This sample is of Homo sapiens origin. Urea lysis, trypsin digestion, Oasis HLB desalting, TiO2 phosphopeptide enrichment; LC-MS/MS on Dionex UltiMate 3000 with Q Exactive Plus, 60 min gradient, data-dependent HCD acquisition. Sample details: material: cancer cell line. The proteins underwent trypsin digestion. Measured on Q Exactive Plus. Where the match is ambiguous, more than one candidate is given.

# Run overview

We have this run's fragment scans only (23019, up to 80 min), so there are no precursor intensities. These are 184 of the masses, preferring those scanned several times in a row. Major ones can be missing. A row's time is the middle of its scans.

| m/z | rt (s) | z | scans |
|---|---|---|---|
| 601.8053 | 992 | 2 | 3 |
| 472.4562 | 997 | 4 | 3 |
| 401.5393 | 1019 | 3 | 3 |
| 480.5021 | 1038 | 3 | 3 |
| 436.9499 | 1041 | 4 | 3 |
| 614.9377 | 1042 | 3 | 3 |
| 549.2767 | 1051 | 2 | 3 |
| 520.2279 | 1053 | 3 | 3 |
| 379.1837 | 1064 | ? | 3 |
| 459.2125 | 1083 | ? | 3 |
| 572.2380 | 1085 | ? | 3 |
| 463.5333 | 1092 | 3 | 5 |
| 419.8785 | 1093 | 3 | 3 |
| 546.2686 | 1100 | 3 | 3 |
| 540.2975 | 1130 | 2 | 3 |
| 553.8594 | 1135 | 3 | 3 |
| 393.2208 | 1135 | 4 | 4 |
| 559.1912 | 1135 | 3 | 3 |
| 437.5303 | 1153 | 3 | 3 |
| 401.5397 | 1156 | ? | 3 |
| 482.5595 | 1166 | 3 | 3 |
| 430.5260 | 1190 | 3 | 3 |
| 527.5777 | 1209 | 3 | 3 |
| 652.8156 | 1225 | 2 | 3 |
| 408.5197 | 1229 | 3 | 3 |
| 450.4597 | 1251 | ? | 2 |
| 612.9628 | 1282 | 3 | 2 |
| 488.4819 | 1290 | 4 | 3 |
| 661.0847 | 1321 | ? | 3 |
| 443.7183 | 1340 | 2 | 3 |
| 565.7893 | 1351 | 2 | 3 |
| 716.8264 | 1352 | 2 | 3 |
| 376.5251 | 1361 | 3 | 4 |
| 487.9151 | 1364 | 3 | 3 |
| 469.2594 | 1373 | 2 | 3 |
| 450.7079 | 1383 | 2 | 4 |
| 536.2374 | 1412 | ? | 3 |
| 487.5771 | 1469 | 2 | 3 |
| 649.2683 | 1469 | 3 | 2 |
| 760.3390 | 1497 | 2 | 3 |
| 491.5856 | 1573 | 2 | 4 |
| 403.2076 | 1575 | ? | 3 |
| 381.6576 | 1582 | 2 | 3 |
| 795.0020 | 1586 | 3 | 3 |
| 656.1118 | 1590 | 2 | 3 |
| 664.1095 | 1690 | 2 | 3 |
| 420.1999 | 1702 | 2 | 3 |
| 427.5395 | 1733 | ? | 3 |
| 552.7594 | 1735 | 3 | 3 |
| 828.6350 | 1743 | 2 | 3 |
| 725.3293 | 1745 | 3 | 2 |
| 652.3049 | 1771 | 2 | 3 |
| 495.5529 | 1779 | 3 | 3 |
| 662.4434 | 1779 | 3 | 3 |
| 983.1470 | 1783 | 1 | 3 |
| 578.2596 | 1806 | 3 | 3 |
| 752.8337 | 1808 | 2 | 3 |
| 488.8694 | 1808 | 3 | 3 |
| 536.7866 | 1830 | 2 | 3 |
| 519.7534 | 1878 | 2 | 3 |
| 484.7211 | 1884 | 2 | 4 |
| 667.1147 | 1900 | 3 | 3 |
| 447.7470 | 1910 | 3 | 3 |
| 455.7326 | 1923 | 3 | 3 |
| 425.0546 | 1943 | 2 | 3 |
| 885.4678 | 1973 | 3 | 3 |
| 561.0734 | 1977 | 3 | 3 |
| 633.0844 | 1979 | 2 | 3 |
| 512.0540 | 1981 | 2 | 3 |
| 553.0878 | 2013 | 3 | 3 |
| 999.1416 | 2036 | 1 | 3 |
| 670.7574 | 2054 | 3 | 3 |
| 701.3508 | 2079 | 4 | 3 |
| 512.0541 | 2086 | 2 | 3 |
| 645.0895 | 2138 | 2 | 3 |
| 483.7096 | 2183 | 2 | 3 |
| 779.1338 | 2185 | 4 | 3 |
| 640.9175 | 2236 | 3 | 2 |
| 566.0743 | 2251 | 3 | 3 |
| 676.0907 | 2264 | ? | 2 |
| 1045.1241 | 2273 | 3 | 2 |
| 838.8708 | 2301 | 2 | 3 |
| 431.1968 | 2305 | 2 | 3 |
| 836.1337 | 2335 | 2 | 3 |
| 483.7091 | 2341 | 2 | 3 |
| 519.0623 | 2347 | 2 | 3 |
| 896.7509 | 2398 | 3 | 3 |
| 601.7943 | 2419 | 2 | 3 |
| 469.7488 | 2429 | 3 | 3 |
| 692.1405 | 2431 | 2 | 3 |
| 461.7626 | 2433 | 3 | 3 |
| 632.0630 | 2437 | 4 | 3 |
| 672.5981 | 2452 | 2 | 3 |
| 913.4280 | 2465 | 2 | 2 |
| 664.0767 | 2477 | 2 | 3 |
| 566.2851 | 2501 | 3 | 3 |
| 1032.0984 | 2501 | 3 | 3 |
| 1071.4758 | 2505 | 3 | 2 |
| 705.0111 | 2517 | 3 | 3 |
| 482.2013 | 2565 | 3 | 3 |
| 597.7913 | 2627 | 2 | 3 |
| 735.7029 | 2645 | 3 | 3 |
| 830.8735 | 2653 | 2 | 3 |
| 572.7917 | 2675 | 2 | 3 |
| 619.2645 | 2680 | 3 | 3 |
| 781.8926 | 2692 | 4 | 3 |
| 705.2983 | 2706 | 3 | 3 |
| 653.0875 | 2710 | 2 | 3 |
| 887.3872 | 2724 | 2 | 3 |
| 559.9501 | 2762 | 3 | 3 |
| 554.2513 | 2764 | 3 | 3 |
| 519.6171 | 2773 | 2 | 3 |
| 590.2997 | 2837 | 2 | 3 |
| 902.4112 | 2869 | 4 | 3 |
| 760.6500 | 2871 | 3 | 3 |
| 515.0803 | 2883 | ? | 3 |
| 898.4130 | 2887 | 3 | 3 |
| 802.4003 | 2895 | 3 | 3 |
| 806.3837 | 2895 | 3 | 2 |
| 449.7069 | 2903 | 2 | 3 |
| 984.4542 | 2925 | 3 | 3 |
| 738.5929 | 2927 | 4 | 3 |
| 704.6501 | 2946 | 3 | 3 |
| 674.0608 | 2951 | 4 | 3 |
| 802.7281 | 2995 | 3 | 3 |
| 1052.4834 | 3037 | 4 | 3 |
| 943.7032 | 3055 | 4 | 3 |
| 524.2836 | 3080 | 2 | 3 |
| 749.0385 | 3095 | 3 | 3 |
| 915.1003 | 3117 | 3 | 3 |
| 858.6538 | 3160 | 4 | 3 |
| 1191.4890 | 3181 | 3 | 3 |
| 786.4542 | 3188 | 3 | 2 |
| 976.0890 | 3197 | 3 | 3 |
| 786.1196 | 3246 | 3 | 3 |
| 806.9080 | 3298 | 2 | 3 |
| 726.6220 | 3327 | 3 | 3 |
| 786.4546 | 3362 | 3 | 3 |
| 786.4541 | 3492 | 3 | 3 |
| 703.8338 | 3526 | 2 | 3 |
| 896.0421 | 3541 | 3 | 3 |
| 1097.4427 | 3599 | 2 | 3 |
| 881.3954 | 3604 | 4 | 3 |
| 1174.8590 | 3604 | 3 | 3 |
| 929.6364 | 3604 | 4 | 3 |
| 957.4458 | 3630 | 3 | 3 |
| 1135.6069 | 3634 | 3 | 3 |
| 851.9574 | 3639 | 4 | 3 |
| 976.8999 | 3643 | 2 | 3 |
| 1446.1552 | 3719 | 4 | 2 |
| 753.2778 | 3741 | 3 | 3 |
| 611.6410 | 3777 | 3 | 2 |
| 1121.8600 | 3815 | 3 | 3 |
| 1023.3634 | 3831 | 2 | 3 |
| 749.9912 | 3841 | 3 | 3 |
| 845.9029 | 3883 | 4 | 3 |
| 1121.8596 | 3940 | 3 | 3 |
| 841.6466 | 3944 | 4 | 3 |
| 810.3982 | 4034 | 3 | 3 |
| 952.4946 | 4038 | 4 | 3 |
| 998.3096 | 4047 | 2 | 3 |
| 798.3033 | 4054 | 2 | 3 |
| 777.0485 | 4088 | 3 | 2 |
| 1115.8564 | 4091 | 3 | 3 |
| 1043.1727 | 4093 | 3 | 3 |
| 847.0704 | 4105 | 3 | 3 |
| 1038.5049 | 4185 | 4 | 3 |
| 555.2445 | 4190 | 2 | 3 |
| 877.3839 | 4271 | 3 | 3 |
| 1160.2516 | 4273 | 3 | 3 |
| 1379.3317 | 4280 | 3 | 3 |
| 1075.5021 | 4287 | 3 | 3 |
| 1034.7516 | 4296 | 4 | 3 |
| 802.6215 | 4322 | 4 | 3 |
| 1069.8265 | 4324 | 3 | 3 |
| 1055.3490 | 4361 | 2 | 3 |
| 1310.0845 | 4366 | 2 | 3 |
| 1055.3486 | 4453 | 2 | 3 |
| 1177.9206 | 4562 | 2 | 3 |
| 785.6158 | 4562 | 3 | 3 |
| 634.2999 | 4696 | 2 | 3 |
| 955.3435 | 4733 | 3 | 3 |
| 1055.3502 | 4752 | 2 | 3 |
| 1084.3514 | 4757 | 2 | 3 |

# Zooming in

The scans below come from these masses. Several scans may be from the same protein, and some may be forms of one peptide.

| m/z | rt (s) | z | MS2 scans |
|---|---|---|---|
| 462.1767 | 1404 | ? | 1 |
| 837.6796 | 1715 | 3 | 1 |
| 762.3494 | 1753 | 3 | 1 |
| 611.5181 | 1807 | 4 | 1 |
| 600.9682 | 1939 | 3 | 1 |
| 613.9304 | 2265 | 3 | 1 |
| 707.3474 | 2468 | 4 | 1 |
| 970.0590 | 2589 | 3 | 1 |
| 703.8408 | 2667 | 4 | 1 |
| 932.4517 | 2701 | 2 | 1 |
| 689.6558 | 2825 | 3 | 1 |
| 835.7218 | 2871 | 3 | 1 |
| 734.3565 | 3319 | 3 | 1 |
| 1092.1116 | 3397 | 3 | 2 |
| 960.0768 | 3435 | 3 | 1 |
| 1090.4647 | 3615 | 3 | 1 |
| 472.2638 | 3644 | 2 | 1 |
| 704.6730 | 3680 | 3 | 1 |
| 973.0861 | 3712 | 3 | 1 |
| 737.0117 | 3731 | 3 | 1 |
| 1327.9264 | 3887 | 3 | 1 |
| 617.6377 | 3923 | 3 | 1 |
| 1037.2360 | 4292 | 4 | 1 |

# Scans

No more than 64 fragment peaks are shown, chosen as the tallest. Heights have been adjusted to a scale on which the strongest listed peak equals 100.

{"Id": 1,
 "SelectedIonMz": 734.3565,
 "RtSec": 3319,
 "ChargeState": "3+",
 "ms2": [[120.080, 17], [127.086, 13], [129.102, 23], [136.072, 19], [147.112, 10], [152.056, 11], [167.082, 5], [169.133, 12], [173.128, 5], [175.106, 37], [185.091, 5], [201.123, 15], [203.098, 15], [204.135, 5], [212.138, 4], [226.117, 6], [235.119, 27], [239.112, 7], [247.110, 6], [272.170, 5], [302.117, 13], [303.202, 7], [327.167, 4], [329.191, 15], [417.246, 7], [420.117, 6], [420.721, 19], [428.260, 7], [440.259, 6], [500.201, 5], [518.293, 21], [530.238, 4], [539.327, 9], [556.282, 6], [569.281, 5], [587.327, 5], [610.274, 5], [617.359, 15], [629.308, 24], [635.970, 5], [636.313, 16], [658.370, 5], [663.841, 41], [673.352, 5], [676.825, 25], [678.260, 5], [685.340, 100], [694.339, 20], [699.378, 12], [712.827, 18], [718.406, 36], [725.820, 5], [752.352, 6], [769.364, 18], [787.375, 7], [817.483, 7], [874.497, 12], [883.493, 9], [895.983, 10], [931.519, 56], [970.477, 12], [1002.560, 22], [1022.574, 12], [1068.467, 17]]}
Ions assigned: 147.112 (y(1)+ +K); 303.202 (y(3)+ +GV); 417.246 (y(4)+ +N); 518.293 (y(5)+ +T); 617.359 (y(6)+ +V); 718.406 (y(7)+ +T); 817.483 (y(8)+ +V); 874.497 (y(9)+ +G); 931.519 (y(10)+ +G); 1002.560 (y(11)+ +A); 1068.467 (b(10)+); 129.102 (y(1)-H2O+); 212.138 (b(2)-H3PO4+); 970.477 (b(10)-H3PO4+)
Best candidate: T(ph)KSSDDLLAGMAGGVTVTNGVK, 0.70; else TKS(ph)SDDLLAGMAGGVTVTNGVK, 0.15; else TKSS(ph)DDLLAGMAGGVTVTNGVK, 0.10

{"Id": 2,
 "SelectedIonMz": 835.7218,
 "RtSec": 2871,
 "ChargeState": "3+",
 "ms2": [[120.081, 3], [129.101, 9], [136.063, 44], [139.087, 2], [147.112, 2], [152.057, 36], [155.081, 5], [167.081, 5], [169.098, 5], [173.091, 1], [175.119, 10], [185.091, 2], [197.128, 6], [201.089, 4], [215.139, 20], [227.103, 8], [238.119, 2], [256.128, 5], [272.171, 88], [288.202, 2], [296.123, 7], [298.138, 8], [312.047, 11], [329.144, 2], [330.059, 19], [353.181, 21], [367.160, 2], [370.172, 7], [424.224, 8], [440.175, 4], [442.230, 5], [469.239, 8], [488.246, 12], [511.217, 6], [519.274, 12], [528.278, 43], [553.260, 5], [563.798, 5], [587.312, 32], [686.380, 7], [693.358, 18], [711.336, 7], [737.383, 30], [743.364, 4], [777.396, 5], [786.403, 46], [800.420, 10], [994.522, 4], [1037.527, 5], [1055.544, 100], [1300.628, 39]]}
Ions assigned: 175.119 (y(1)+ +R); 272.171 (y(2)+ +P); 488.246 (y(4)+ +SE); 587.312 (y(5)+ +V); 686.380 (y(6)+ +V); 800.420 (y(7)+ +N); 1055.544 (y(10)+ +PGT); 528.278 (y(10)++); 563.798 (y(11)++ +A); 442.230 (b(4)+); 743.364 (b(7)+ +EAT); 1037.527 (y(10)-H2O+); 519.274 (y(10)-H2O++); 353.181 (b(3)-H2O+); 424.224 (b(4)-H2O+); 553.260 (b(5)-H2O+); 215.139 (a(2)+); 155.081 (PG internal); 169.098 (AP internal); 173.091 (AT internal); 201.089 (AE internal); 227.103 (PE internal); 238.119 (PGT-H2O internal); 256.128 (PGT internal); 298.138 (PEA internal); 329.144 (QAE internal); 370.172 (PGTN internal); 469.239 (PGTNV internal)
Best candidate: ELQAEATVSGS(ph)PEAPGTNVVSEPR, 0.65; else ELQAEATVS(ph)GSPEAPGTNVVSEPR, 0.20; else ELQAEAT(ph)VSGSPEAPGTNVVSEPR, 0.05

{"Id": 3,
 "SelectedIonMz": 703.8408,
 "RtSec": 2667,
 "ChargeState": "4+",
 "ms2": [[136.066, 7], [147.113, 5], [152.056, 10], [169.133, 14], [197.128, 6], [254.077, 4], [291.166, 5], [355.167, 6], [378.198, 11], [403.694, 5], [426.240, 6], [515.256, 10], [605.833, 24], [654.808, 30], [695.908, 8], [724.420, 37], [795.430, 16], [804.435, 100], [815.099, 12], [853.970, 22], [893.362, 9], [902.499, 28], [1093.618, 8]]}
Ions assigned: 147.113 (y(1)+ +K); 291.166 (y(3)+ +SG); 378.198 (y(4)+ +S); 515.256 (y(5)+ +H); 695.908 (y(13)++); 724.420 (y(14)++ +G); 804.435 (y(15)++ +C(cam)); 853.970 (y(16)++ +V); 902.499 (y(17)++ +P); 815.099 (y(23)+++); 795.430 (y(15)-H2O++); 169.133 (PV-CO internal); 197.128 (PV internal)
Best candidate: DSS(ph)PSRDPSPVC(cam)GSLRPPIVIHSSGK, 0.35; else DSSPSRDPS(ph)PVC(cam)GSLRPPIVIHSSGK, 0.30; else DS(ph)SPSRDPSPVC(cam)GSLRPPIVIHSSGK, 0.15; else DSSPS(ph)RDPSPVC(cam)GSLRPPIVIHSSGK, 0.10

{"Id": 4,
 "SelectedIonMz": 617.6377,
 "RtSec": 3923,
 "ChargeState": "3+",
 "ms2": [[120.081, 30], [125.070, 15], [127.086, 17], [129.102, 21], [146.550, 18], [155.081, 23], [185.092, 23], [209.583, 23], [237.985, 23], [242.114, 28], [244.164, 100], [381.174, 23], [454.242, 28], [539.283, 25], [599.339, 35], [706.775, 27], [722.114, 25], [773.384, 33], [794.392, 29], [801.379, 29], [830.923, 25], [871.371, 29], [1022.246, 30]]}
Ions assigned: 244.164 (y(2)+ +PK); 871.371 (y(7)+); 155.081 (b(2)+ +GP); 242.114 (b(3)+ +S); 539.283 (b(6)+ +PSL); 129.102 (y(1)-H2O+); 773.384 (y(7)-H3PO4+); 127.086 (a(2)+)
Best candidate: GPSPSLLNTIS(ph)LDTMPK, 0.50; else GPSPSLLNTISLDT(ph)MPK, 0.40

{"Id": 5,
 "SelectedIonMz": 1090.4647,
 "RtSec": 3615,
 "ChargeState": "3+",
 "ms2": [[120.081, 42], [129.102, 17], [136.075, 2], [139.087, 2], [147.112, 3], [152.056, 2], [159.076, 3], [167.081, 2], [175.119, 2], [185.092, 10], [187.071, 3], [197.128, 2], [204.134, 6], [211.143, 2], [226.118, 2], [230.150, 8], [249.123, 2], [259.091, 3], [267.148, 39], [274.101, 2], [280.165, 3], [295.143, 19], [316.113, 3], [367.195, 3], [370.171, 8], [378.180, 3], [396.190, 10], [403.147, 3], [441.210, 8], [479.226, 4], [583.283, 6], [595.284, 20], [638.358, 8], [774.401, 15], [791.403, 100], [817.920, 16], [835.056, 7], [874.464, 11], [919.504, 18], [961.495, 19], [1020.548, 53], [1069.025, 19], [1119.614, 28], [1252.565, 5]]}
Ions assigned: 147.112 (y(1)+ +K); 204.134 (y(2)+ +G); 367.195 (y(3)+ +Y); 595.284 (y(6)+ +GGN); 791.403 (y(8)+ +PV); 919.504 (y(9)+ +K); 1020.548 (y(10)+ +T); 1119.614 (y(11)+ +V); 774.401 (y(15)++); 817.920 (y(16)++ +S); 874.464 (y(17)++ +L); 961.495 (y(19)++ +SS); 295.143 (b(2)+ +FF); 396.190 (b(3)+ +T); 129.102 (y(1)-H2O+); 378.180 (b(3)-H2O+); 479.226 (b(4)-H2O+); 267.148 (a(2)+); 159.076 (TG internal); 187.071 (GE internal); 197.128 (PV internal); 230.150 (TK internal); 249.123 (FT internal); 259.091 (EE internal); 274.101 (SGE internal); 316.113 (GEE internal); 403.147 (SGEE internal); 120.081 (immonium F); 136.075 (immonium Y)
Best candidate: FFTTGS(ph)DS(ph)ESESSLSGEELVTKPVGGNYGK, 0.30; else FFTTGS(ph)DSES(ph)ESSLSGEELVTKPVGGNYGK, 0.20; else FFTTGSDS(ph)ES(ph)ESSLSGEELVTKPVGGNYGK, 0.15; else FFTT(ph)GSDS(ph)ESESSLSGEELVTKPVGGNYGK, 0.05

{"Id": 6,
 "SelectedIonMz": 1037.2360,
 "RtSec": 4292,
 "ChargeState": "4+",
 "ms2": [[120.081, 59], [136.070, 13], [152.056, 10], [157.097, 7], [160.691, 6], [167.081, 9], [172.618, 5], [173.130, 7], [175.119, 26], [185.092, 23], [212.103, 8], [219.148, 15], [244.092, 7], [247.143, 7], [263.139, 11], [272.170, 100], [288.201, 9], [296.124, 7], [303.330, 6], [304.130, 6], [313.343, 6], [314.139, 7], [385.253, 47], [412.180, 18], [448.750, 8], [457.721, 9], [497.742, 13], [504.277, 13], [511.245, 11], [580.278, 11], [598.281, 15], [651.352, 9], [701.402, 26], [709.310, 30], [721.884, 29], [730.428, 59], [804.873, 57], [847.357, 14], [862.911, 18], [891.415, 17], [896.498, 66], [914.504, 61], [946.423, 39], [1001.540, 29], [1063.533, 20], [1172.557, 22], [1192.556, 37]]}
Ions assigned: 175.119 (y(1)+ +R); 272.170 (y(2)+ +P); 385.253 (y(3)+ +I); 730.428 (y(6)+ +PTF); 914.504 (y(8)+ +PS); 1001.540 (y(9)+ +S); 891.415 (y(16)++); 847.357 (b(8)+); 946.423 (b(9)+ +V); 1192.556 (b(11)+ +FV); 896.498 (y(8)-H2O+); 448.750 (y(8)-H2O++); 304.130 (b(3)-H2O+); 157.097 (SP-CO internal); 167.081 (SP-H2O internal); 185.092 (SP internal); 212.103 (NP internal); 219.148 (VF-CO internal); 244.092 (QD internal); 247.143 (VF internal); 412.180 (PDAQ internal); 598.281 (PIGSQD internal); 120.081 (immonium F)
Best candidate: SSFNPDAQVFVPIGSQDSSLSNSPS(ph)PSFGQSPSPTFIPR, 0.40; else SSFNPDAQVFVPIGSQDSSLSNSPSPS(ph)FGQSPSPTFIPR, 0.25; else SSFNPDAQVFVPIGSQDSSLSNSPSPSFGQSPS(ph)PTFIPR, 0.10; else SSFNPDAQVFVPIGSQDSSLSNSPSPSFGQS(ph)PSPTFIPR, 0.05

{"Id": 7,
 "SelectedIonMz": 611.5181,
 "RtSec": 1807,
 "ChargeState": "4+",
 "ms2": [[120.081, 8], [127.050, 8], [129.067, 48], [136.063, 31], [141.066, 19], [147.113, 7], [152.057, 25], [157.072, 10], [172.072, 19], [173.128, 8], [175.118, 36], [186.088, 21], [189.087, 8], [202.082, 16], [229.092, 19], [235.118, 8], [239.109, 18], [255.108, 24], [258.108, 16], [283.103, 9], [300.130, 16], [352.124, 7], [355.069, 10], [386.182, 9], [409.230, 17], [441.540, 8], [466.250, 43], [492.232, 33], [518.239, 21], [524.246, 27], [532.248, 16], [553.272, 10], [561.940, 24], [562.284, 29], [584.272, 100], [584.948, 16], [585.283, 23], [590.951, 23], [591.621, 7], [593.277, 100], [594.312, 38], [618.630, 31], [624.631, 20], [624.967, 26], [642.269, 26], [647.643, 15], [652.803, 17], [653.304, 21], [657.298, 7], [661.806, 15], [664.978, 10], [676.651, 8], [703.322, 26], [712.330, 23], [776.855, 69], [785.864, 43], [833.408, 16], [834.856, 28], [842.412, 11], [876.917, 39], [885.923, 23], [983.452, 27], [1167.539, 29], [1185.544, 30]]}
Ions assigned: 175.118 (y(1)+ +R); 409.230 (y(3)+ +PH); 466.250 (y(4)+ +G); 594.312 (y(5)+ +Q); 642.269 (y(12)++); 834.856 (y(15)++ +FTH); 657.298 (y(18)+++ +TSI); 129.067 (b(2)+ +AG); 186.088 (b(3)+ +G); 300.130 (b(4)+ +N); 386.182 (y(7)-NH3++); 1185.544 (y(12)-H3PO4+); 593.277 (y(12)-H3PO4++); 661.806 (y(13)-H3PO4++); 712.330 (y(14)-H3PO4++); 785.864 (y(15)-H3PO4++); 842.412 (y(16)-H3PO4++); 885.923 (y(17)-H3PO4++); 283.103 (b(4)-NH3+); 202.082 (SGG internal); 229.092 (GGN internal); 120.081 (immonium F)
Best candidate: AGGNSSTSIFTHPSS(ph)SGGHQGPHR, 0.35; else AGGNSSTSIFTHPS(ph)SSGGHQGPHR, 0.30; else AGGNSSTSIFTHPSSS(ph)GGHQGPHR, 0.30

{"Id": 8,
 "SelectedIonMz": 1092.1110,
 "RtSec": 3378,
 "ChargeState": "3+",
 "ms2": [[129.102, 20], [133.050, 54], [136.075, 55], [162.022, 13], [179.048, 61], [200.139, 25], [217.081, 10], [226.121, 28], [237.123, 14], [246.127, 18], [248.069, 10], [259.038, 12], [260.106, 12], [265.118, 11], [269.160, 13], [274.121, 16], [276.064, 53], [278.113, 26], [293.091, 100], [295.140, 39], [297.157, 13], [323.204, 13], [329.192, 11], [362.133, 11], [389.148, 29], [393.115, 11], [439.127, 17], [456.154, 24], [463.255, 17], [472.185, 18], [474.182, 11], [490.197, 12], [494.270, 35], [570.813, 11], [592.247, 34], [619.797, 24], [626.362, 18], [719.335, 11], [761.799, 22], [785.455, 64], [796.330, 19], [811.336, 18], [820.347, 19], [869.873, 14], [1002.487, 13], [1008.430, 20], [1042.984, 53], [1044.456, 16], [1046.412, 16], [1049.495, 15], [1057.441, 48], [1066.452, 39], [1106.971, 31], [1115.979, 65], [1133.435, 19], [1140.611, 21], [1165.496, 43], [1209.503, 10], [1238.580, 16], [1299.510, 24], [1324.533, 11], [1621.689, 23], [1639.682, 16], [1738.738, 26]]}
Ions assigned: -
Best candidate: none found

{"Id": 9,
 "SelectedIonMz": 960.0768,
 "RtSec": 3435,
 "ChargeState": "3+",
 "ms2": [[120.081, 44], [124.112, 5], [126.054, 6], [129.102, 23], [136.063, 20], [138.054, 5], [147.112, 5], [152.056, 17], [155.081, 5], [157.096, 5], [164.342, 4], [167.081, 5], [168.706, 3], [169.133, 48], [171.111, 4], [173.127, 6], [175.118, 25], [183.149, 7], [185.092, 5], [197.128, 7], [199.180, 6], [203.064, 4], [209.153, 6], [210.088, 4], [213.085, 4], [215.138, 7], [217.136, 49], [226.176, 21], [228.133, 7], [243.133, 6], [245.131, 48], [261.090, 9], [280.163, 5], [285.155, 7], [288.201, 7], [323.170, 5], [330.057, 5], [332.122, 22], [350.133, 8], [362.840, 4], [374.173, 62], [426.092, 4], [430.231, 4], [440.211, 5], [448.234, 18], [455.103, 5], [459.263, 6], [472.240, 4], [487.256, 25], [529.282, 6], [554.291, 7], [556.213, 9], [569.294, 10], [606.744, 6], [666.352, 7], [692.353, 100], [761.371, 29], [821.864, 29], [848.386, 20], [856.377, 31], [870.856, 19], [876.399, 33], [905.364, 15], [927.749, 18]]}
Ions assigned: 175.118 (y(1)+ +R); 288.201 (y(2)+ +L); 448.234 (y(3)+ +C(cam)); 692.353 (y(5)+ +PF); 606.744 (y(9)++); 870.856 (y(14)++); 245.131 (b(2)+ +LM); 374.173 (b(3)+ +E); 487.256 (b(4)+ +L); 761.371 (y(6)-H3PO4+); 876.399 (y(7)-H3PO4+); 821.864 (y(14)-H3PO4++); 905.364 (y(15)-H3PO4++); 569.294 (b(10)-H3PO4++); 217.136 (a(2)+); 459.263 (a(4)+); 157.096 (PS-CO internal); 167.081 (PS-H2O internal); 185.092 (PS internal); 215.138 (EL-CO internal); 228.133 (LN internal); 243.133 (EL internal); 261.090 (ME internal); 120.081 (immonium F)
Best candidate: LMELLNEKS(ph)PSSQETHDS(ph)PFC(cam)LR, 0.99

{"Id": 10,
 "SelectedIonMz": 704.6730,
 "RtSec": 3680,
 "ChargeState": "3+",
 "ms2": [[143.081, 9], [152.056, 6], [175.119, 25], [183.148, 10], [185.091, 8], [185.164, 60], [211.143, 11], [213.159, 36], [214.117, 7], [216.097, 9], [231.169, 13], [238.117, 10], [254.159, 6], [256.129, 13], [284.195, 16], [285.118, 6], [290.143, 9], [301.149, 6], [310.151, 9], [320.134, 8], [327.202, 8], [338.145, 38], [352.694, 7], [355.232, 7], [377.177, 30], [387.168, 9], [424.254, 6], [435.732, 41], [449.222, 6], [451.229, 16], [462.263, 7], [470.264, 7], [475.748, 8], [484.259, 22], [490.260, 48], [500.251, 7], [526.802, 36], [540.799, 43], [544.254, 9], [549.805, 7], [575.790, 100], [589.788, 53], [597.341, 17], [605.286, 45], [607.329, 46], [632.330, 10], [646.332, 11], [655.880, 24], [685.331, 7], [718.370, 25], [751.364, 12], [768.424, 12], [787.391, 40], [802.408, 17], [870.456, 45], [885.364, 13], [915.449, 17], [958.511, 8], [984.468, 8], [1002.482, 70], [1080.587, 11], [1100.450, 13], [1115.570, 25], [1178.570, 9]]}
Ions assigned: 175.119 (y(1)+ +R); 290.143 (y(2)+ +D); 377.177 (y(3)+ +S); 490.260 (y(4)+ +L); 605.286 (y(5)+ +D); 718.370 (y(6)+ +L); 885.364 (y(7)+ +S(ph)); 1100.450 (y(9)+ +SQ); 213.159 (b(2)+ +LV); 284.195 (b(3)+ +A); 355.232 (b(4)+ +A); 768.424 (b(9)+); 787.391 (y(7)-H3PO4+); 915.449 (y(8)-H3PO4+); 1002.482 (y(9)-H3PO4+); 1115.570 (y(10)-H3PO4+); 751.364 (y(14)-H3PO4++); 185.164 (a(2)+); 214.117 (AAA internal); 238.117 (ASP-H2O internal); 256.129 (ASP internal); 301.149 (AAAS internal); 387.168 (PSAM internal); 500.251 (PSAML internal)
Best candidate: LVAAASPSAMLSQS(ph)LDLSDR, 0.99

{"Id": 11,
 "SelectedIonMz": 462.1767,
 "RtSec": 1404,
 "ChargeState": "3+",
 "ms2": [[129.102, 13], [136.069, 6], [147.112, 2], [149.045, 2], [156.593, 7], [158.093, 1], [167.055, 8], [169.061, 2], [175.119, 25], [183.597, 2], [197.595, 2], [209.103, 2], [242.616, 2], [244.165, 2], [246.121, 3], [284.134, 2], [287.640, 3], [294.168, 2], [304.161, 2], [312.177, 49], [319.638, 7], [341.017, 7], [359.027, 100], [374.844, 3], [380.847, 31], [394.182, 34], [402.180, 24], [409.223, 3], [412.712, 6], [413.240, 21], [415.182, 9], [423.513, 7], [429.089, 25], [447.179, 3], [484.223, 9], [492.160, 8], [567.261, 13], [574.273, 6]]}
Ions assigned: 175.119 (y(1)+ +R); 312.177 (y(2)+ +H); 156.593 (y(2)++); 484.223 (y(4)+ +GD); 242.616 (y(4)++); 158.093 (y(1)-NH3+); 294.168 (y(2)-H2O+); 567.261 (y(5)-CH4SO+); 169.061 (b(2)-H2O+); 492.160 (b(4)-H2O+)
Best candidate: EGS(ph)RPM(ox)M(ox)GDHR, 0.90

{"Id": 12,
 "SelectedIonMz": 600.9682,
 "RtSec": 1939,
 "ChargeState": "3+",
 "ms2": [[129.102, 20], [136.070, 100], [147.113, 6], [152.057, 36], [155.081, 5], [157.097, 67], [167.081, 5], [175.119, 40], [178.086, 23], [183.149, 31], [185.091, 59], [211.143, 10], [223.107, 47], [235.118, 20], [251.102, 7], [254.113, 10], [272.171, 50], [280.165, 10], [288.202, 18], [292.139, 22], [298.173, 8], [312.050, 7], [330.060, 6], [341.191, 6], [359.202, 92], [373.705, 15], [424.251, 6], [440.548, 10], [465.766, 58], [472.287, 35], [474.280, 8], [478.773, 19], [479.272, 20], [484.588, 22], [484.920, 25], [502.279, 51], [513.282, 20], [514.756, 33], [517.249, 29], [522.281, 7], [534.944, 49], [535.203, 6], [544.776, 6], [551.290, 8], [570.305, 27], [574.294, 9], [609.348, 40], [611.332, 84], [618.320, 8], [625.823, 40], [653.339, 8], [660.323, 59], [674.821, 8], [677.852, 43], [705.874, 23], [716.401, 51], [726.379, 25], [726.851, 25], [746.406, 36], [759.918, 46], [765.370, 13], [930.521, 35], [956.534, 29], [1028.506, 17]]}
Ions assigned: 175.119 (y(1)+ +R); 272.171 (y(2)+ +P); 1028.506 (y(9)+); 514.756 (y(9)++); 660.323 (y(12)++ +PGH); 185.091 (b(2)+ +SP); 765.370 (b(15)++); 341.191 (y(3)-H3PO4+); 930.521 (y(9)-H3PO4+); 465.766 (y(9)-H3PO4++); 611.332 (y(12)-H3PO4++); 716.401 (y(14)-H3PO4++); 759.918 (y(15)-H3PO4++); 167.081 (b(2)-H2O+); 254.113 (b(3)-H2O+); 618.320 (b(7)-H2O+); 157.097 (a(2)+); 292.139 (PGH internal); 502.279 (PLPGH internal)
Best candidate: SPSPLPGHPPAPARS(ph)PR, 0.90

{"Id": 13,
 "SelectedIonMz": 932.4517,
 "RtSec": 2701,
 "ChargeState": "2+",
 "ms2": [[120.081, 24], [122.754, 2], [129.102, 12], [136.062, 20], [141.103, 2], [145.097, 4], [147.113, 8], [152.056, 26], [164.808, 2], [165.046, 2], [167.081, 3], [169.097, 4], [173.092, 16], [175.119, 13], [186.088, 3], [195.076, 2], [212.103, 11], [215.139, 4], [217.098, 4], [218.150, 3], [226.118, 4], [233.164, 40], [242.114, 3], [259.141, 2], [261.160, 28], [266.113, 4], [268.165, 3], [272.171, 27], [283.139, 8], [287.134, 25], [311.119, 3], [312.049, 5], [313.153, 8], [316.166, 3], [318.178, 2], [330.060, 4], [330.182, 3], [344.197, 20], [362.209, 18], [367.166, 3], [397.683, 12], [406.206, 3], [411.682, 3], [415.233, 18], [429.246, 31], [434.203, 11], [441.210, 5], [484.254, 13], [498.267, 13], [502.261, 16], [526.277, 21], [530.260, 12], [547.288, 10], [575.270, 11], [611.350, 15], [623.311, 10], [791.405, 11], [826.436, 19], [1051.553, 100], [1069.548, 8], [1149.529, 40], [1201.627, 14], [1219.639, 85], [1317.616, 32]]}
Ions assigned: 147.113 (y(1)+ +K); 218.150 (y(2)+ +A); 429.246 (y(4)+ +PN); 1149.529 (y(10)+); 575.270 (y(10)++); 1317.616 (y(12)+ +PA); 261.160 (b(2)+ +FI); 362.209 (b(3)+ +T); 547.288 (b(5)+ +AN); 129.102 (y(1)-H2O+); 498.267 (y(5)-H3PO4+); 611.350 (y(6)-H3PO4+); 826.436 (y(8)-H3PO4+); 1051.553 (y(10)-H3PO4+); 526.277 (y(10)-H3PO4++); 1219.639 (y(12)-H3PO4+); 344.197 (b(3)-H2O+); 415.233 (b(4)-H2O+); 530.260 (b(5)-NH3+); 233.164 (a(2)+); 141.103 (PA-CO internal); 145.097 (TA-CO internal); 169.097 (PA internal); 173.092 (TA internal); 186.088 (AN internal); 212.103 (NP internal); 215.139 (IT internal); 226.118 (PQ internal); 283.139 (ANP internal); 287.134 (TAN internal); 313.153 (PQS internal); 441.210 (PQSQ internal); 120.081 (immonium F)
Best candidate: FITANPAPQSQLS(ph)PNAK, 0.99

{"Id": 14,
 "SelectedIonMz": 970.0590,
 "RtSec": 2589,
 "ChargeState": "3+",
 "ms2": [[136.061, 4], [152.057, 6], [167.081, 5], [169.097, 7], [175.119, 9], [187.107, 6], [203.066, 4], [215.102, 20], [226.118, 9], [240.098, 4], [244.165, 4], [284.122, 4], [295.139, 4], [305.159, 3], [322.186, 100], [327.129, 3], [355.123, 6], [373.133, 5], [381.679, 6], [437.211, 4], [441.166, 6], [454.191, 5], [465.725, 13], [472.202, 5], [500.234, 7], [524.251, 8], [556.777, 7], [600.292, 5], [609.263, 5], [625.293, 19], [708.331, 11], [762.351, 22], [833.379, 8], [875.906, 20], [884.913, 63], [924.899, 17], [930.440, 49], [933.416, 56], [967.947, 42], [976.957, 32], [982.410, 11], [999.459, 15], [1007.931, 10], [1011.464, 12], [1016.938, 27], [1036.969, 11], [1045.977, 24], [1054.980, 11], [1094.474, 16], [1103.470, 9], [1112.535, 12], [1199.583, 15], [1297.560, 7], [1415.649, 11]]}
Ions assigned: 175.119 (y(1)+ +R); 322.186 (y(2)+ +F); 437.211 (y(3)+ +D); 524.251 (y(4)+ +S); 625.293 (y(5)+ +T); 762.351 (y(6)+ +H); 381.679 (y(6)++); 833.379 (y(7)+ +A); 930.440 (y(8)+ +P); 465.725 (y(8)++); 1297.560 (y(11)+ +SLS(ph)); 215.102 (b(2)+ +VD); 305.159 (y(2)-NH3+); 999.459 (y(9)-H3PO4+); 500.234 (y(9)-H3PO4++); 1112.535 (y(10)-H3PO4+); 556.777 (y(10)-H3PO4++); 1199.583 (y(11)-H3PO4+); 600.292 (y(11)-H3PO4++); 1415.649 (y(13)-H3PO4+); 708.331 (y(13)-H3PO4++); 884.913 (y(16)-H3PO4++); 924.899 (y(16)-H2O++); 976.957 (y(18)-H3PO4++); 1016.938 (y(18)-H2O++); 284.122 (b(3)-H2O+); 472.202 (b(5)-H2O+); 187.107 (a(2)+); 169.097 (PA internal); 203.066 (DS internal); 226.118 (PQ internal); 609.263 (PAHTSD internal)
Best candidate: VDSSTNSS(ph)PSPQQSESLS(ph)PAHTSDFR, 0.35; else VDSSTNSSPS(ph)PQQSESLS(ph)PAHTSDFR, 0.30; else VDSSTNS(ph)SPSPQQSESLS(ph)PAHTSDFR, 0.10; else VDS(ph)STNSSPSPQQSESLS(ph)PAHTSDFR, 0.10

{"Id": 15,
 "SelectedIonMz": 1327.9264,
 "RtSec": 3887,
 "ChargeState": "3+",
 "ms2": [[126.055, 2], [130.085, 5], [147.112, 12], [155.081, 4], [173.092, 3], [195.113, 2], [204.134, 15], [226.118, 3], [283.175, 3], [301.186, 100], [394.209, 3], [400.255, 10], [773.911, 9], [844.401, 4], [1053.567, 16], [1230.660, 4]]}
Ions assigned: 147.112 (y(1)+ +K); 204.134 (y(2)+ +G); 301.186 (y(3)+ +P); 400.255 (y(4)+ +V); 1053.567 (y(10)+); 173.092 (b(2)+ +TA); 844.401 (b(9)+); 130.085 (y(1)-NH3+); 283.175 (y(3)-H2O+); 155.081 (b(2)-H2O+); 195.113 (PP internal)
Best candidate: TAGEDTGVIYPSVEDSQEVC(cam)TTSFSTS(ph)PPSQLMVPGK, 0.30; else TAGEDTGVIYPSVEDSQEVC(cam)TTSFS(ph)TSPPSQLMVPGK, 0.05

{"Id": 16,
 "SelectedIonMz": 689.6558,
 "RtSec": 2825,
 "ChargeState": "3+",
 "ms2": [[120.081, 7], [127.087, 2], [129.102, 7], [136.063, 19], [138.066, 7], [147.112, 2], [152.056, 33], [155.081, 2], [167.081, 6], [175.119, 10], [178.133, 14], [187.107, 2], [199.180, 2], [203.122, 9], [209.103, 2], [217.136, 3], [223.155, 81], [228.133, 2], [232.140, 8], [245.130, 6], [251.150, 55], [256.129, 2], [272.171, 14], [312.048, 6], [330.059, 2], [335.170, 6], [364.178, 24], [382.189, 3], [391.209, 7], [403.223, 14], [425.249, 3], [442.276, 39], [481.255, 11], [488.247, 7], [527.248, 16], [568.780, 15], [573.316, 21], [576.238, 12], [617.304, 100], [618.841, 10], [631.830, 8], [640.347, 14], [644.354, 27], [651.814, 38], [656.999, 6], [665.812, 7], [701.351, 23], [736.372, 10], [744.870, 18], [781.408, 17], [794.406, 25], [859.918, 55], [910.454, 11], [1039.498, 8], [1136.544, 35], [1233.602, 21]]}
Ions assigned: 175.119 (y(1)+ +R); 232.140 (y(2)+ +G); 442.276 (y(4)+ +PI); 573.316 (y(5)+ +M); 644.354 (y(6)+ +A); 781.408 (y(7)+ +H); 391.209 (y(7)++); 910.454 (y(8)+ +E); 1039.498 (y(9)+ +E); 1136.544 (y(10)+ +P); 568.780 (y(10)++); 1233.602 (y(11)+ +P); 617.304 (y(11)++); 251.150 (b(2)+ +HI); 382.189 (b(3)+ +M); 481.255 (b(4)+ +V); 425.249 (y(4)-NH3+); 651.814 (y(12)-H3PO4++); 701.351 (y(13)-H3PO4++); 744.870 (y(14)-H3PO4++); 794.406 (y(15)-H3PO4++); 859.918 (y(16)-H3PO4++); 364.178 (b(3)-H2O+); 223.155 (a(2)+); 656.999 (p-H3PO4+++); 187.107 (VS internal); 209.103 (HA internal); 217.136 (IM-CO internal); 245.130 (IM internal)
Best candidate: HIMVSVS(ph)PPEEHAMPIGR, 0.99

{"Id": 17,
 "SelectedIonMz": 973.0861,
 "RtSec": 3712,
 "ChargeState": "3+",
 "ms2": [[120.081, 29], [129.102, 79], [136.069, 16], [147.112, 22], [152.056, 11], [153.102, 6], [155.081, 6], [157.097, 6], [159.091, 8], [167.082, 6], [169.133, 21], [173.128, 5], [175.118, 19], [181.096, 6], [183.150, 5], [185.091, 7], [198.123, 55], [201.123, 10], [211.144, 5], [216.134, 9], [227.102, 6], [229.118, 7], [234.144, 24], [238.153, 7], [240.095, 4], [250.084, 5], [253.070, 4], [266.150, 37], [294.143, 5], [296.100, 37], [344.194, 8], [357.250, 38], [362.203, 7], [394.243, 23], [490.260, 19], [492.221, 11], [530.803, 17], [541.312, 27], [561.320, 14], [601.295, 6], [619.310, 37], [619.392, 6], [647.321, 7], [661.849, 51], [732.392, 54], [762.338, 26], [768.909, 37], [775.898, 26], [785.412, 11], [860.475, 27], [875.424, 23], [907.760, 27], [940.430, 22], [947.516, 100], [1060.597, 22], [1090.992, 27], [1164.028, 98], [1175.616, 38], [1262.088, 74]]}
Ions assigned: 147.112 (y(1)+ +K); 234.144 (y(2)+ +S); 362.203 (y(3)+ +Q); 490.260 (y(4)+ +Q); 619.310 (y(5)+ +E); 732.392 (y(6)+ +L); 860.475 (y(7)+ +K); 947.516 (y(8)+ +S); 1060.597 (y(9)+ +I); 530.803 (y(9)++); 1175.616 (y(10)+ +D); 661.849 (y(11)++ +F); 775.898 (y(13)++ +LD); 296.100 (b(2)+ +KS(ph)); 492.221 (b(4)+ +PV); 129.102 (y(1)-H2O+); 216.134 (y(2)-H2O+); 344.194 (y(3)-H2O+); 601.295 (y(5)-H2O+); 1090.992 (y(19)-H3PO4++); 198.123 (b(2)-H3PO4+); 394.243 (b(4)-H3PO4+); 541.312 (b(5)-H3PO4+); 940.430 (p-H3PO4+++); 173.128 (IS-CO internal); 201.123 (IS internal); 229.118 (DL internal); 120.081 (immonium F)
Best candidate: KS(ph)PVFS(ph)DEDSDLDFDISKLEQQSK, 0.50; else KS(ph)PVFSDEDS(ph)DLDFDISKLEQQSK, 0.50

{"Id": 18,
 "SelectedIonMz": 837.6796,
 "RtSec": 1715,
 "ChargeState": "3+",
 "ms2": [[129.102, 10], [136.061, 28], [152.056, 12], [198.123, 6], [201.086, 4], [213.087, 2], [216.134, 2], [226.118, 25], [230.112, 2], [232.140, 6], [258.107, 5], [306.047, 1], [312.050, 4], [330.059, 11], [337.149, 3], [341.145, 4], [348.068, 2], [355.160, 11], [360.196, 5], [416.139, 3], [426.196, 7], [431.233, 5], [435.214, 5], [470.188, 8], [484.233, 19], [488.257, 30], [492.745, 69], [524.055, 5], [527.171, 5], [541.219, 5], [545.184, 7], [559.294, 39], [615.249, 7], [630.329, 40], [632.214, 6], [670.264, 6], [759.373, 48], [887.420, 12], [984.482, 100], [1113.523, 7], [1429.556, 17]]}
Ions assigned: 232.140 (y(2)+ +GR); 360.196 (y(3)+ +Q); 431.233 (y(4)+ +A); 488.257 (y(5)+ +G); 559.294 (y(6)+ +A); 630.329 (y(7)+ +A); 759.373 (y(8)+ +E); 887.420 (y(9)+ +Q); 984.482 (y(10)+ +P); 492.745 (y(10)++); 1113.523 (y(11)+ +E); 435.214 (y(9)-H2O++); 484.233 (y(10)-NH3++); 416.139 (b(5)-H3PO4+); 545.184 (b(6)-H3PO4+); 632.214 (b(7)-H3PO4+); 527.171 (b(10)-NH3++); 615.249 (b(12)-H3PO4++); 1429.556 (b(14)-H3PO4+); 198.123 (PQ-CO internal); 201.086 (EA internal); 213.087 (PD internal); 216.134 (SK internal); 226.118 (PQ internal); 230.112 (QE-CO internal); 258.107 (QE internal); 337.149 (EPQ-H2O internal); 341.145 (PDQ internal); 355.160 (EPQ internal); 426.196 (AEPQ internal); 470.188 (PDQE internal); 541.219 (PDQEA internal); 670.264 (PDQEAE internal)
Best candidate: SGSDS(ph)ESKPDQEAEPQEAAGAQGR, 0.35; else S(ph)GSDSESKPDQEAEPQEAAGAQGR, 0.25; else SGS(ph)DSESKPDQEAEPQEAAGAQGR, 0.25; else SGSDSES(ph)KPDQEAEPQEAAGAQGR, 0.15

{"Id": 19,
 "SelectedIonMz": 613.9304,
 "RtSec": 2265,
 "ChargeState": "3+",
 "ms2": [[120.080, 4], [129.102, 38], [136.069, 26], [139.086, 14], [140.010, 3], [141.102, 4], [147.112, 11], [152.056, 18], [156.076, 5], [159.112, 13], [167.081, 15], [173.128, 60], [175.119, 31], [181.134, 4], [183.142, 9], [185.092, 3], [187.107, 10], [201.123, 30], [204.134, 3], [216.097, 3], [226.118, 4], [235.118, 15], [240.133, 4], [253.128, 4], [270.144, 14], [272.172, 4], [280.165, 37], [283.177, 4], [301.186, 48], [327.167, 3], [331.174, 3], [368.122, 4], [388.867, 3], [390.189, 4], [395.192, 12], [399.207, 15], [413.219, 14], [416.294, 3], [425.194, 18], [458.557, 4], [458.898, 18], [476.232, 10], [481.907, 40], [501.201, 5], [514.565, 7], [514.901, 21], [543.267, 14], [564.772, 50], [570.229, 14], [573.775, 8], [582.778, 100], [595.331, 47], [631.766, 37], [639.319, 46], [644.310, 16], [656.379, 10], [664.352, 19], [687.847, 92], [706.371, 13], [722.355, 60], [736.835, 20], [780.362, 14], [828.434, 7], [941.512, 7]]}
Ions assigned: 175.119 (y(1)+ +R); 399.207 (y(3)+ +SH); 595.331 (y(5)+ +PV); 631.766 (y(11)++); 736.835 (y(13)++ +PL); 201.123 (b(2)+ +SL); 368.122 (b(3)+ +S(ph)); 664.352 (y(6)-H3PO4+); 390.189 (y(7)-H3PO4++); 582.778 (y(11)-H3PO4++); 639.319 (y(12)-H3PO4++); 687.847 (y(13)-H3PO4++); 270.144 (b(3)-H3PO4+); 173.128 (a(2)+); 159.112 (VS-CO internal); 187.107 (VS internal)
Best candidate: SLS(ph)PLGGRDDS(ph)PVSHR, 0.80; else S(ph)LSPLGGRDDS(ph)PVSHR, 0.20

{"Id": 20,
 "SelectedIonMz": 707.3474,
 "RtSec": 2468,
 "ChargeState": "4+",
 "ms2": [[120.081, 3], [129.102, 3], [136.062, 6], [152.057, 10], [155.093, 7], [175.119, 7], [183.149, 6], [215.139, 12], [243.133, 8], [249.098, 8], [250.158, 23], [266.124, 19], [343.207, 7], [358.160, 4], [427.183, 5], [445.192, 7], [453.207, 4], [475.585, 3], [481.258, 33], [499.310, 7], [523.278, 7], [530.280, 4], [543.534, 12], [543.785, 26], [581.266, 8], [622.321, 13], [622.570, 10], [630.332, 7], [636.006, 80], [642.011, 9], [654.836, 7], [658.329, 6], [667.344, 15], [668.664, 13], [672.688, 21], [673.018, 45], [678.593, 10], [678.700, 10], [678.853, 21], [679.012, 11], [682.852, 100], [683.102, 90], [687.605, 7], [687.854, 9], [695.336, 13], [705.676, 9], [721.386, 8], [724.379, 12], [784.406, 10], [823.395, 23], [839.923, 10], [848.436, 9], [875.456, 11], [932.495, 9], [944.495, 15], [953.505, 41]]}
Ions assigned: 175.119 (y(1)+ +R); 343.207 (y(3)+ +PA); 499.310 (y(4)+ +R); 250.158 (y(4)++); 721.386 (y(13)++); 481.258 (y(13)+++); 668.664 (y(18)+++); 243.133 (b(2)+ +LE); 358.160 (b(3)+ +D); 445.192 (b(4)+ +S); 695.336 (b(6)+ +LH); 823.395 (b(7)+ +Q); 784.406 (y(15)-H3PO4++); 848.436 (y(16)-H3PO4++); 953.505 (y(18)-H3PO4++); 427.183 (b(4)-H2O+); 215.139 (a(2)+); 667.344 (a(6)+); 682.852 (p-H3PO4++++); 453.207 (DSLH internal); 120.081 (immonium F); 683.102 (p-H3PO4++++ M+1)
Best candidate: LEDSLHQPLQGS(ph)PTRPASAFDRPAR, 0.90

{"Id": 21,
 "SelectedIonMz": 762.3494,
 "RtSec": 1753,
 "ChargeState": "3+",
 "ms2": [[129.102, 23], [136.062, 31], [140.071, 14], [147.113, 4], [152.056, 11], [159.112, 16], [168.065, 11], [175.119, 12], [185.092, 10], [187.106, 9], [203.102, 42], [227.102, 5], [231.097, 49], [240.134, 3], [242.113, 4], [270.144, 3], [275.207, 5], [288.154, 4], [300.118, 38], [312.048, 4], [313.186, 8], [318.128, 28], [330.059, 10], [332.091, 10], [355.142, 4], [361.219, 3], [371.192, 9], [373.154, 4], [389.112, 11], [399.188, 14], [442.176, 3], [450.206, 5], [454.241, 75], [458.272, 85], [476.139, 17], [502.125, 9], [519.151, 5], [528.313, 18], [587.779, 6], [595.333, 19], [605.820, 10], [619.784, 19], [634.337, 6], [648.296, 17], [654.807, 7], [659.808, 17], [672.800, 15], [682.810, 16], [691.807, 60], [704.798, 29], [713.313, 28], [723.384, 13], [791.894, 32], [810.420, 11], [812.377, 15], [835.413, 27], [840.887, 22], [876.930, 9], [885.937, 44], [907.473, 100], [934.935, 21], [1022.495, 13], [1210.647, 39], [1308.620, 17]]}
Ions assigned: 147.113 (y(1)+ +K); 275.207 (y(2)+ +K); 1308.620 (y(12)+); 654.807 (y(12)++); 812.377 (y(15)++ +PMS); 840.887 (y(16)++ +G); 934.935 (y(18)++ +TS); 231.097 (b(2)+ +TE); 318.128 (b(3)+ +S); 129.102 (y(1)-H2O+); 528.313 (y(5)-H3PO4+); 1210.647 (y(12)-H3PO4+); 605.820 (y(12)-H3PO4++); 791.894 (y(16)-H3PO4++); 835.413 (y(17)-H3PO4++); 885.937 (y(18)-H3PO4++); 300.118 (b(3)-H2O+); 399.188 (b(4)-H2O+); 203.102 (a(2)+); 242.113 (SGP internal); 270.144 (SVT-H2O internal); 288.154 (SVT internal); 313.186 (PSK internal); 373.154 (SGPM internal)
Best candidate: TESVTSGPMSPEGSPSKS(ph)PSKK, 0.65; else TESVTSGPMSPEGSPSKSPS(ph)KK, 0.20

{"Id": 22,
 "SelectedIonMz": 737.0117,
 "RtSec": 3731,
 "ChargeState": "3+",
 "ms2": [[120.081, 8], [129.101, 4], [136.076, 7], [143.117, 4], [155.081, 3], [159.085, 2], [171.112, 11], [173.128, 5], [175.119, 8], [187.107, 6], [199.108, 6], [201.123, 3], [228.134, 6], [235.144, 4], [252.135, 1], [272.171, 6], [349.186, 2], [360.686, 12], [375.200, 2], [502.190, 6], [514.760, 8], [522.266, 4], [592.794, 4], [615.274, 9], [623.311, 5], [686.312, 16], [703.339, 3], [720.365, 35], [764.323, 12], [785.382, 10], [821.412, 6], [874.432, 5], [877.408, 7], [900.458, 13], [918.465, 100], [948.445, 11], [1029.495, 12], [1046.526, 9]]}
Ions assigned: 175.119 (y(1)+ +R); 375.200 (y(3)+ +AE); 522.266 (y(4)+ +F); 623.311 (y(5)+ +T); 720.365 (y(6)+ +P); 360.686 (y(6)++); 821.412 (y(7)+ +T); 918.465 (y(8)+ +P); 1046.526 (y(9)+ +Q); 703.339 (y(6)-NH3+); 900.458 (y(8)-H2O+); 1029.495 (y(9)-NH3+); 514.760 (y(9)-H2O++); 143.117 (AV-CO internal); 171.112 (AV internal); 199.108 (PT internal); 228.134 (VQ internal); 120.081 (immonium F); 136.076 (immonium Y)
Best candidate: VY(ph)SSSEFLAVQPTPTFAER, 0.25; else VYSSS(ph)EFLAVQPTPTFAER, 0.25; else VYS(ph)SSEFLAVQPTPTFAER, 0.20; else VYSS(ph)SEFLAVQPTPTFAER, 0.20

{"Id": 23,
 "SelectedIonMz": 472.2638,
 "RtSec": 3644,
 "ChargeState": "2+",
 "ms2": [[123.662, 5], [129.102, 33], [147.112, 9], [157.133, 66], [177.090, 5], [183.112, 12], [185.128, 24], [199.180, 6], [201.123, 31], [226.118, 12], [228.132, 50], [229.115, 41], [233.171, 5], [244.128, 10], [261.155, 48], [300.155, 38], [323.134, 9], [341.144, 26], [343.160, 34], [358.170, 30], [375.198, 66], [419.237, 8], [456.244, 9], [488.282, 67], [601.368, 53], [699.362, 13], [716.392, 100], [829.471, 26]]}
Ions assigned: 147.112 (y(1)+ +K); 261.155 (y(2)+ +N); 375.198 (y(3)+ +N); 488.282 (y(4)+ +L); 601.368 (y(5)+ +L); 716.392 (y(6)+ +D); 829.471 (y(7)+ +L); 228.132 (b(2)+ +(carb)-AL); 343.160 (b(3)+ +D); 456.244 (b(4)+ +L); 129.102 (y(1)-H2O+); 244.128 (y(2)-NH3+); 358.170 (y(3)-NH3+); 699.362 (y(6)-NH3+)
Best candidate: (carb)-ALDLLNNK, 0.85

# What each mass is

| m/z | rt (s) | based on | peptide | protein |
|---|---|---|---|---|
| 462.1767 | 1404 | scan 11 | EGS(ph)RPM(ox)M(ox)GDHR | SAFB2 |
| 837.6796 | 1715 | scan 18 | SGSDS(ph)ESKPDQEAEPQEAAGAQGR (site uncertain) | EPB41L3 |
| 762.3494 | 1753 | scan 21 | TESVTSGPMSPEGSPSKS(ph)PSKK (site uncertain) | ADD2 |
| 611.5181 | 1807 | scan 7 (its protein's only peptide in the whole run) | AGGNSSTSIFTHPSS(ph)SGGHQGPHR (site uncertain) | ZSWIM8 (rests on one peptide) |
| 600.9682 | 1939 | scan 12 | SPSPLPGHPPAPARS(ph)PR | MAST3 |
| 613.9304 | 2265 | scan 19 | SLS(ph)PLGGRDDS(ph)PVSHR (site uncertain) | CDK13 |
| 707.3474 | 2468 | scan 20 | LEDSLHQPLQGS(ph)PTRPASAFDRPAR | AKNA |
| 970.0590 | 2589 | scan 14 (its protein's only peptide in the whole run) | VDSSTNSS(ph)PSPQQSESLS(ph)PAHTSDFR (site uncertain) | BCL7B (rests on one peptide) |
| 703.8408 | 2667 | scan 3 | DSS(ph)PSRDPSPVC(cam)GSLRPPIVIHSSGK (site uncertain) | MAST3 |
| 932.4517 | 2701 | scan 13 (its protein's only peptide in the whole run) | FITANPAPQSQLS(ph)PNAK | TOB2 (rests on one peptide) |
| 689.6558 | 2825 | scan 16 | HIMVSVS(ph)PPEEHAMPIGR | ETV6 |
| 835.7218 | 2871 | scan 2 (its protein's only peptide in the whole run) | ELQAEATVSGS(ph)PEAPGTNVVSEPR (site uncertain) | UBXN6 (rests on one peptide) |
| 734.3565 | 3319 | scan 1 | T(ph)KSSDDLLAGMAGGVTVTNGVK (site uncertain) | SPECC1L |
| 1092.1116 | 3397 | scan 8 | unknown | - |
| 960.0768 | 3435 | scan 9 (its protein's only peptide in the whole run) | LMELLNEKS(ph)PSSQETHDS(ph)PFC(cam)LR | DEPTOR (rests on one peptide) |
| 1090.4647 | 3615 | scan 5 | FFTTGS(ph)DS(ph)ESESSLSGEELVTKPVGGNYGK (only a guess) | EIF3CL (or a close relative), if the peptide is right |
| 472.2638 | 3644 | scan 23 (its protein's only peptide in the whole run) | (carb)-ALDLLNNK | HEATR1 (rests on one peptide) |
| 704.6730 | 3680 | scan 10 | LVAAASPSAMLSQS(ph)LDLSDR | MYO9B |
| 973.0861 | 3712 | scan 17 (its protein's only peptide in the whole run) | KS(ph)PVFS(ph)DEDSDLDFDISKLEQQSK (site uncertain) | MPHOSPH10 (rests on one peptide) |
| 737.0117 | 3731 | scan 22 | VY(ph)SSSEFLAVQPTPTFAER (site uncertain) | MAST3 |
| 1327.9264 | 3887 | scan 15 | TAGEDTGVIYPSVEDSQEVC(cam)TTSFSTS(ph)PPSQLMVPGK (only a guess) | ATG13 (or a close relative), if the peptide is right |
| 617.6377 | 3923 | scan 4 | GPSPSLLNTIS(ph)LDTMPK (site uncertain) | MAST3 |
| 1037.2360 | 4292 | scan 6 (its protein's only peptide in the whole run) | SSFNPDAQVFVPIGSQDSSLSNSPS(ph)PSFGQSPSPTFIPR (only a guess) | TOB2, if the peptide is right (rests on one peptide) |

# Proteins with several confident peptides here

- Scans 3, 4, 12 and 22: 4 peptides of Microtubule-associated serine/threonine-protein kinase 3 (MAST3, O60307). These scans cover residues 707-725, 772-788, 933-958 and 1201-1217 of its 1309 residues.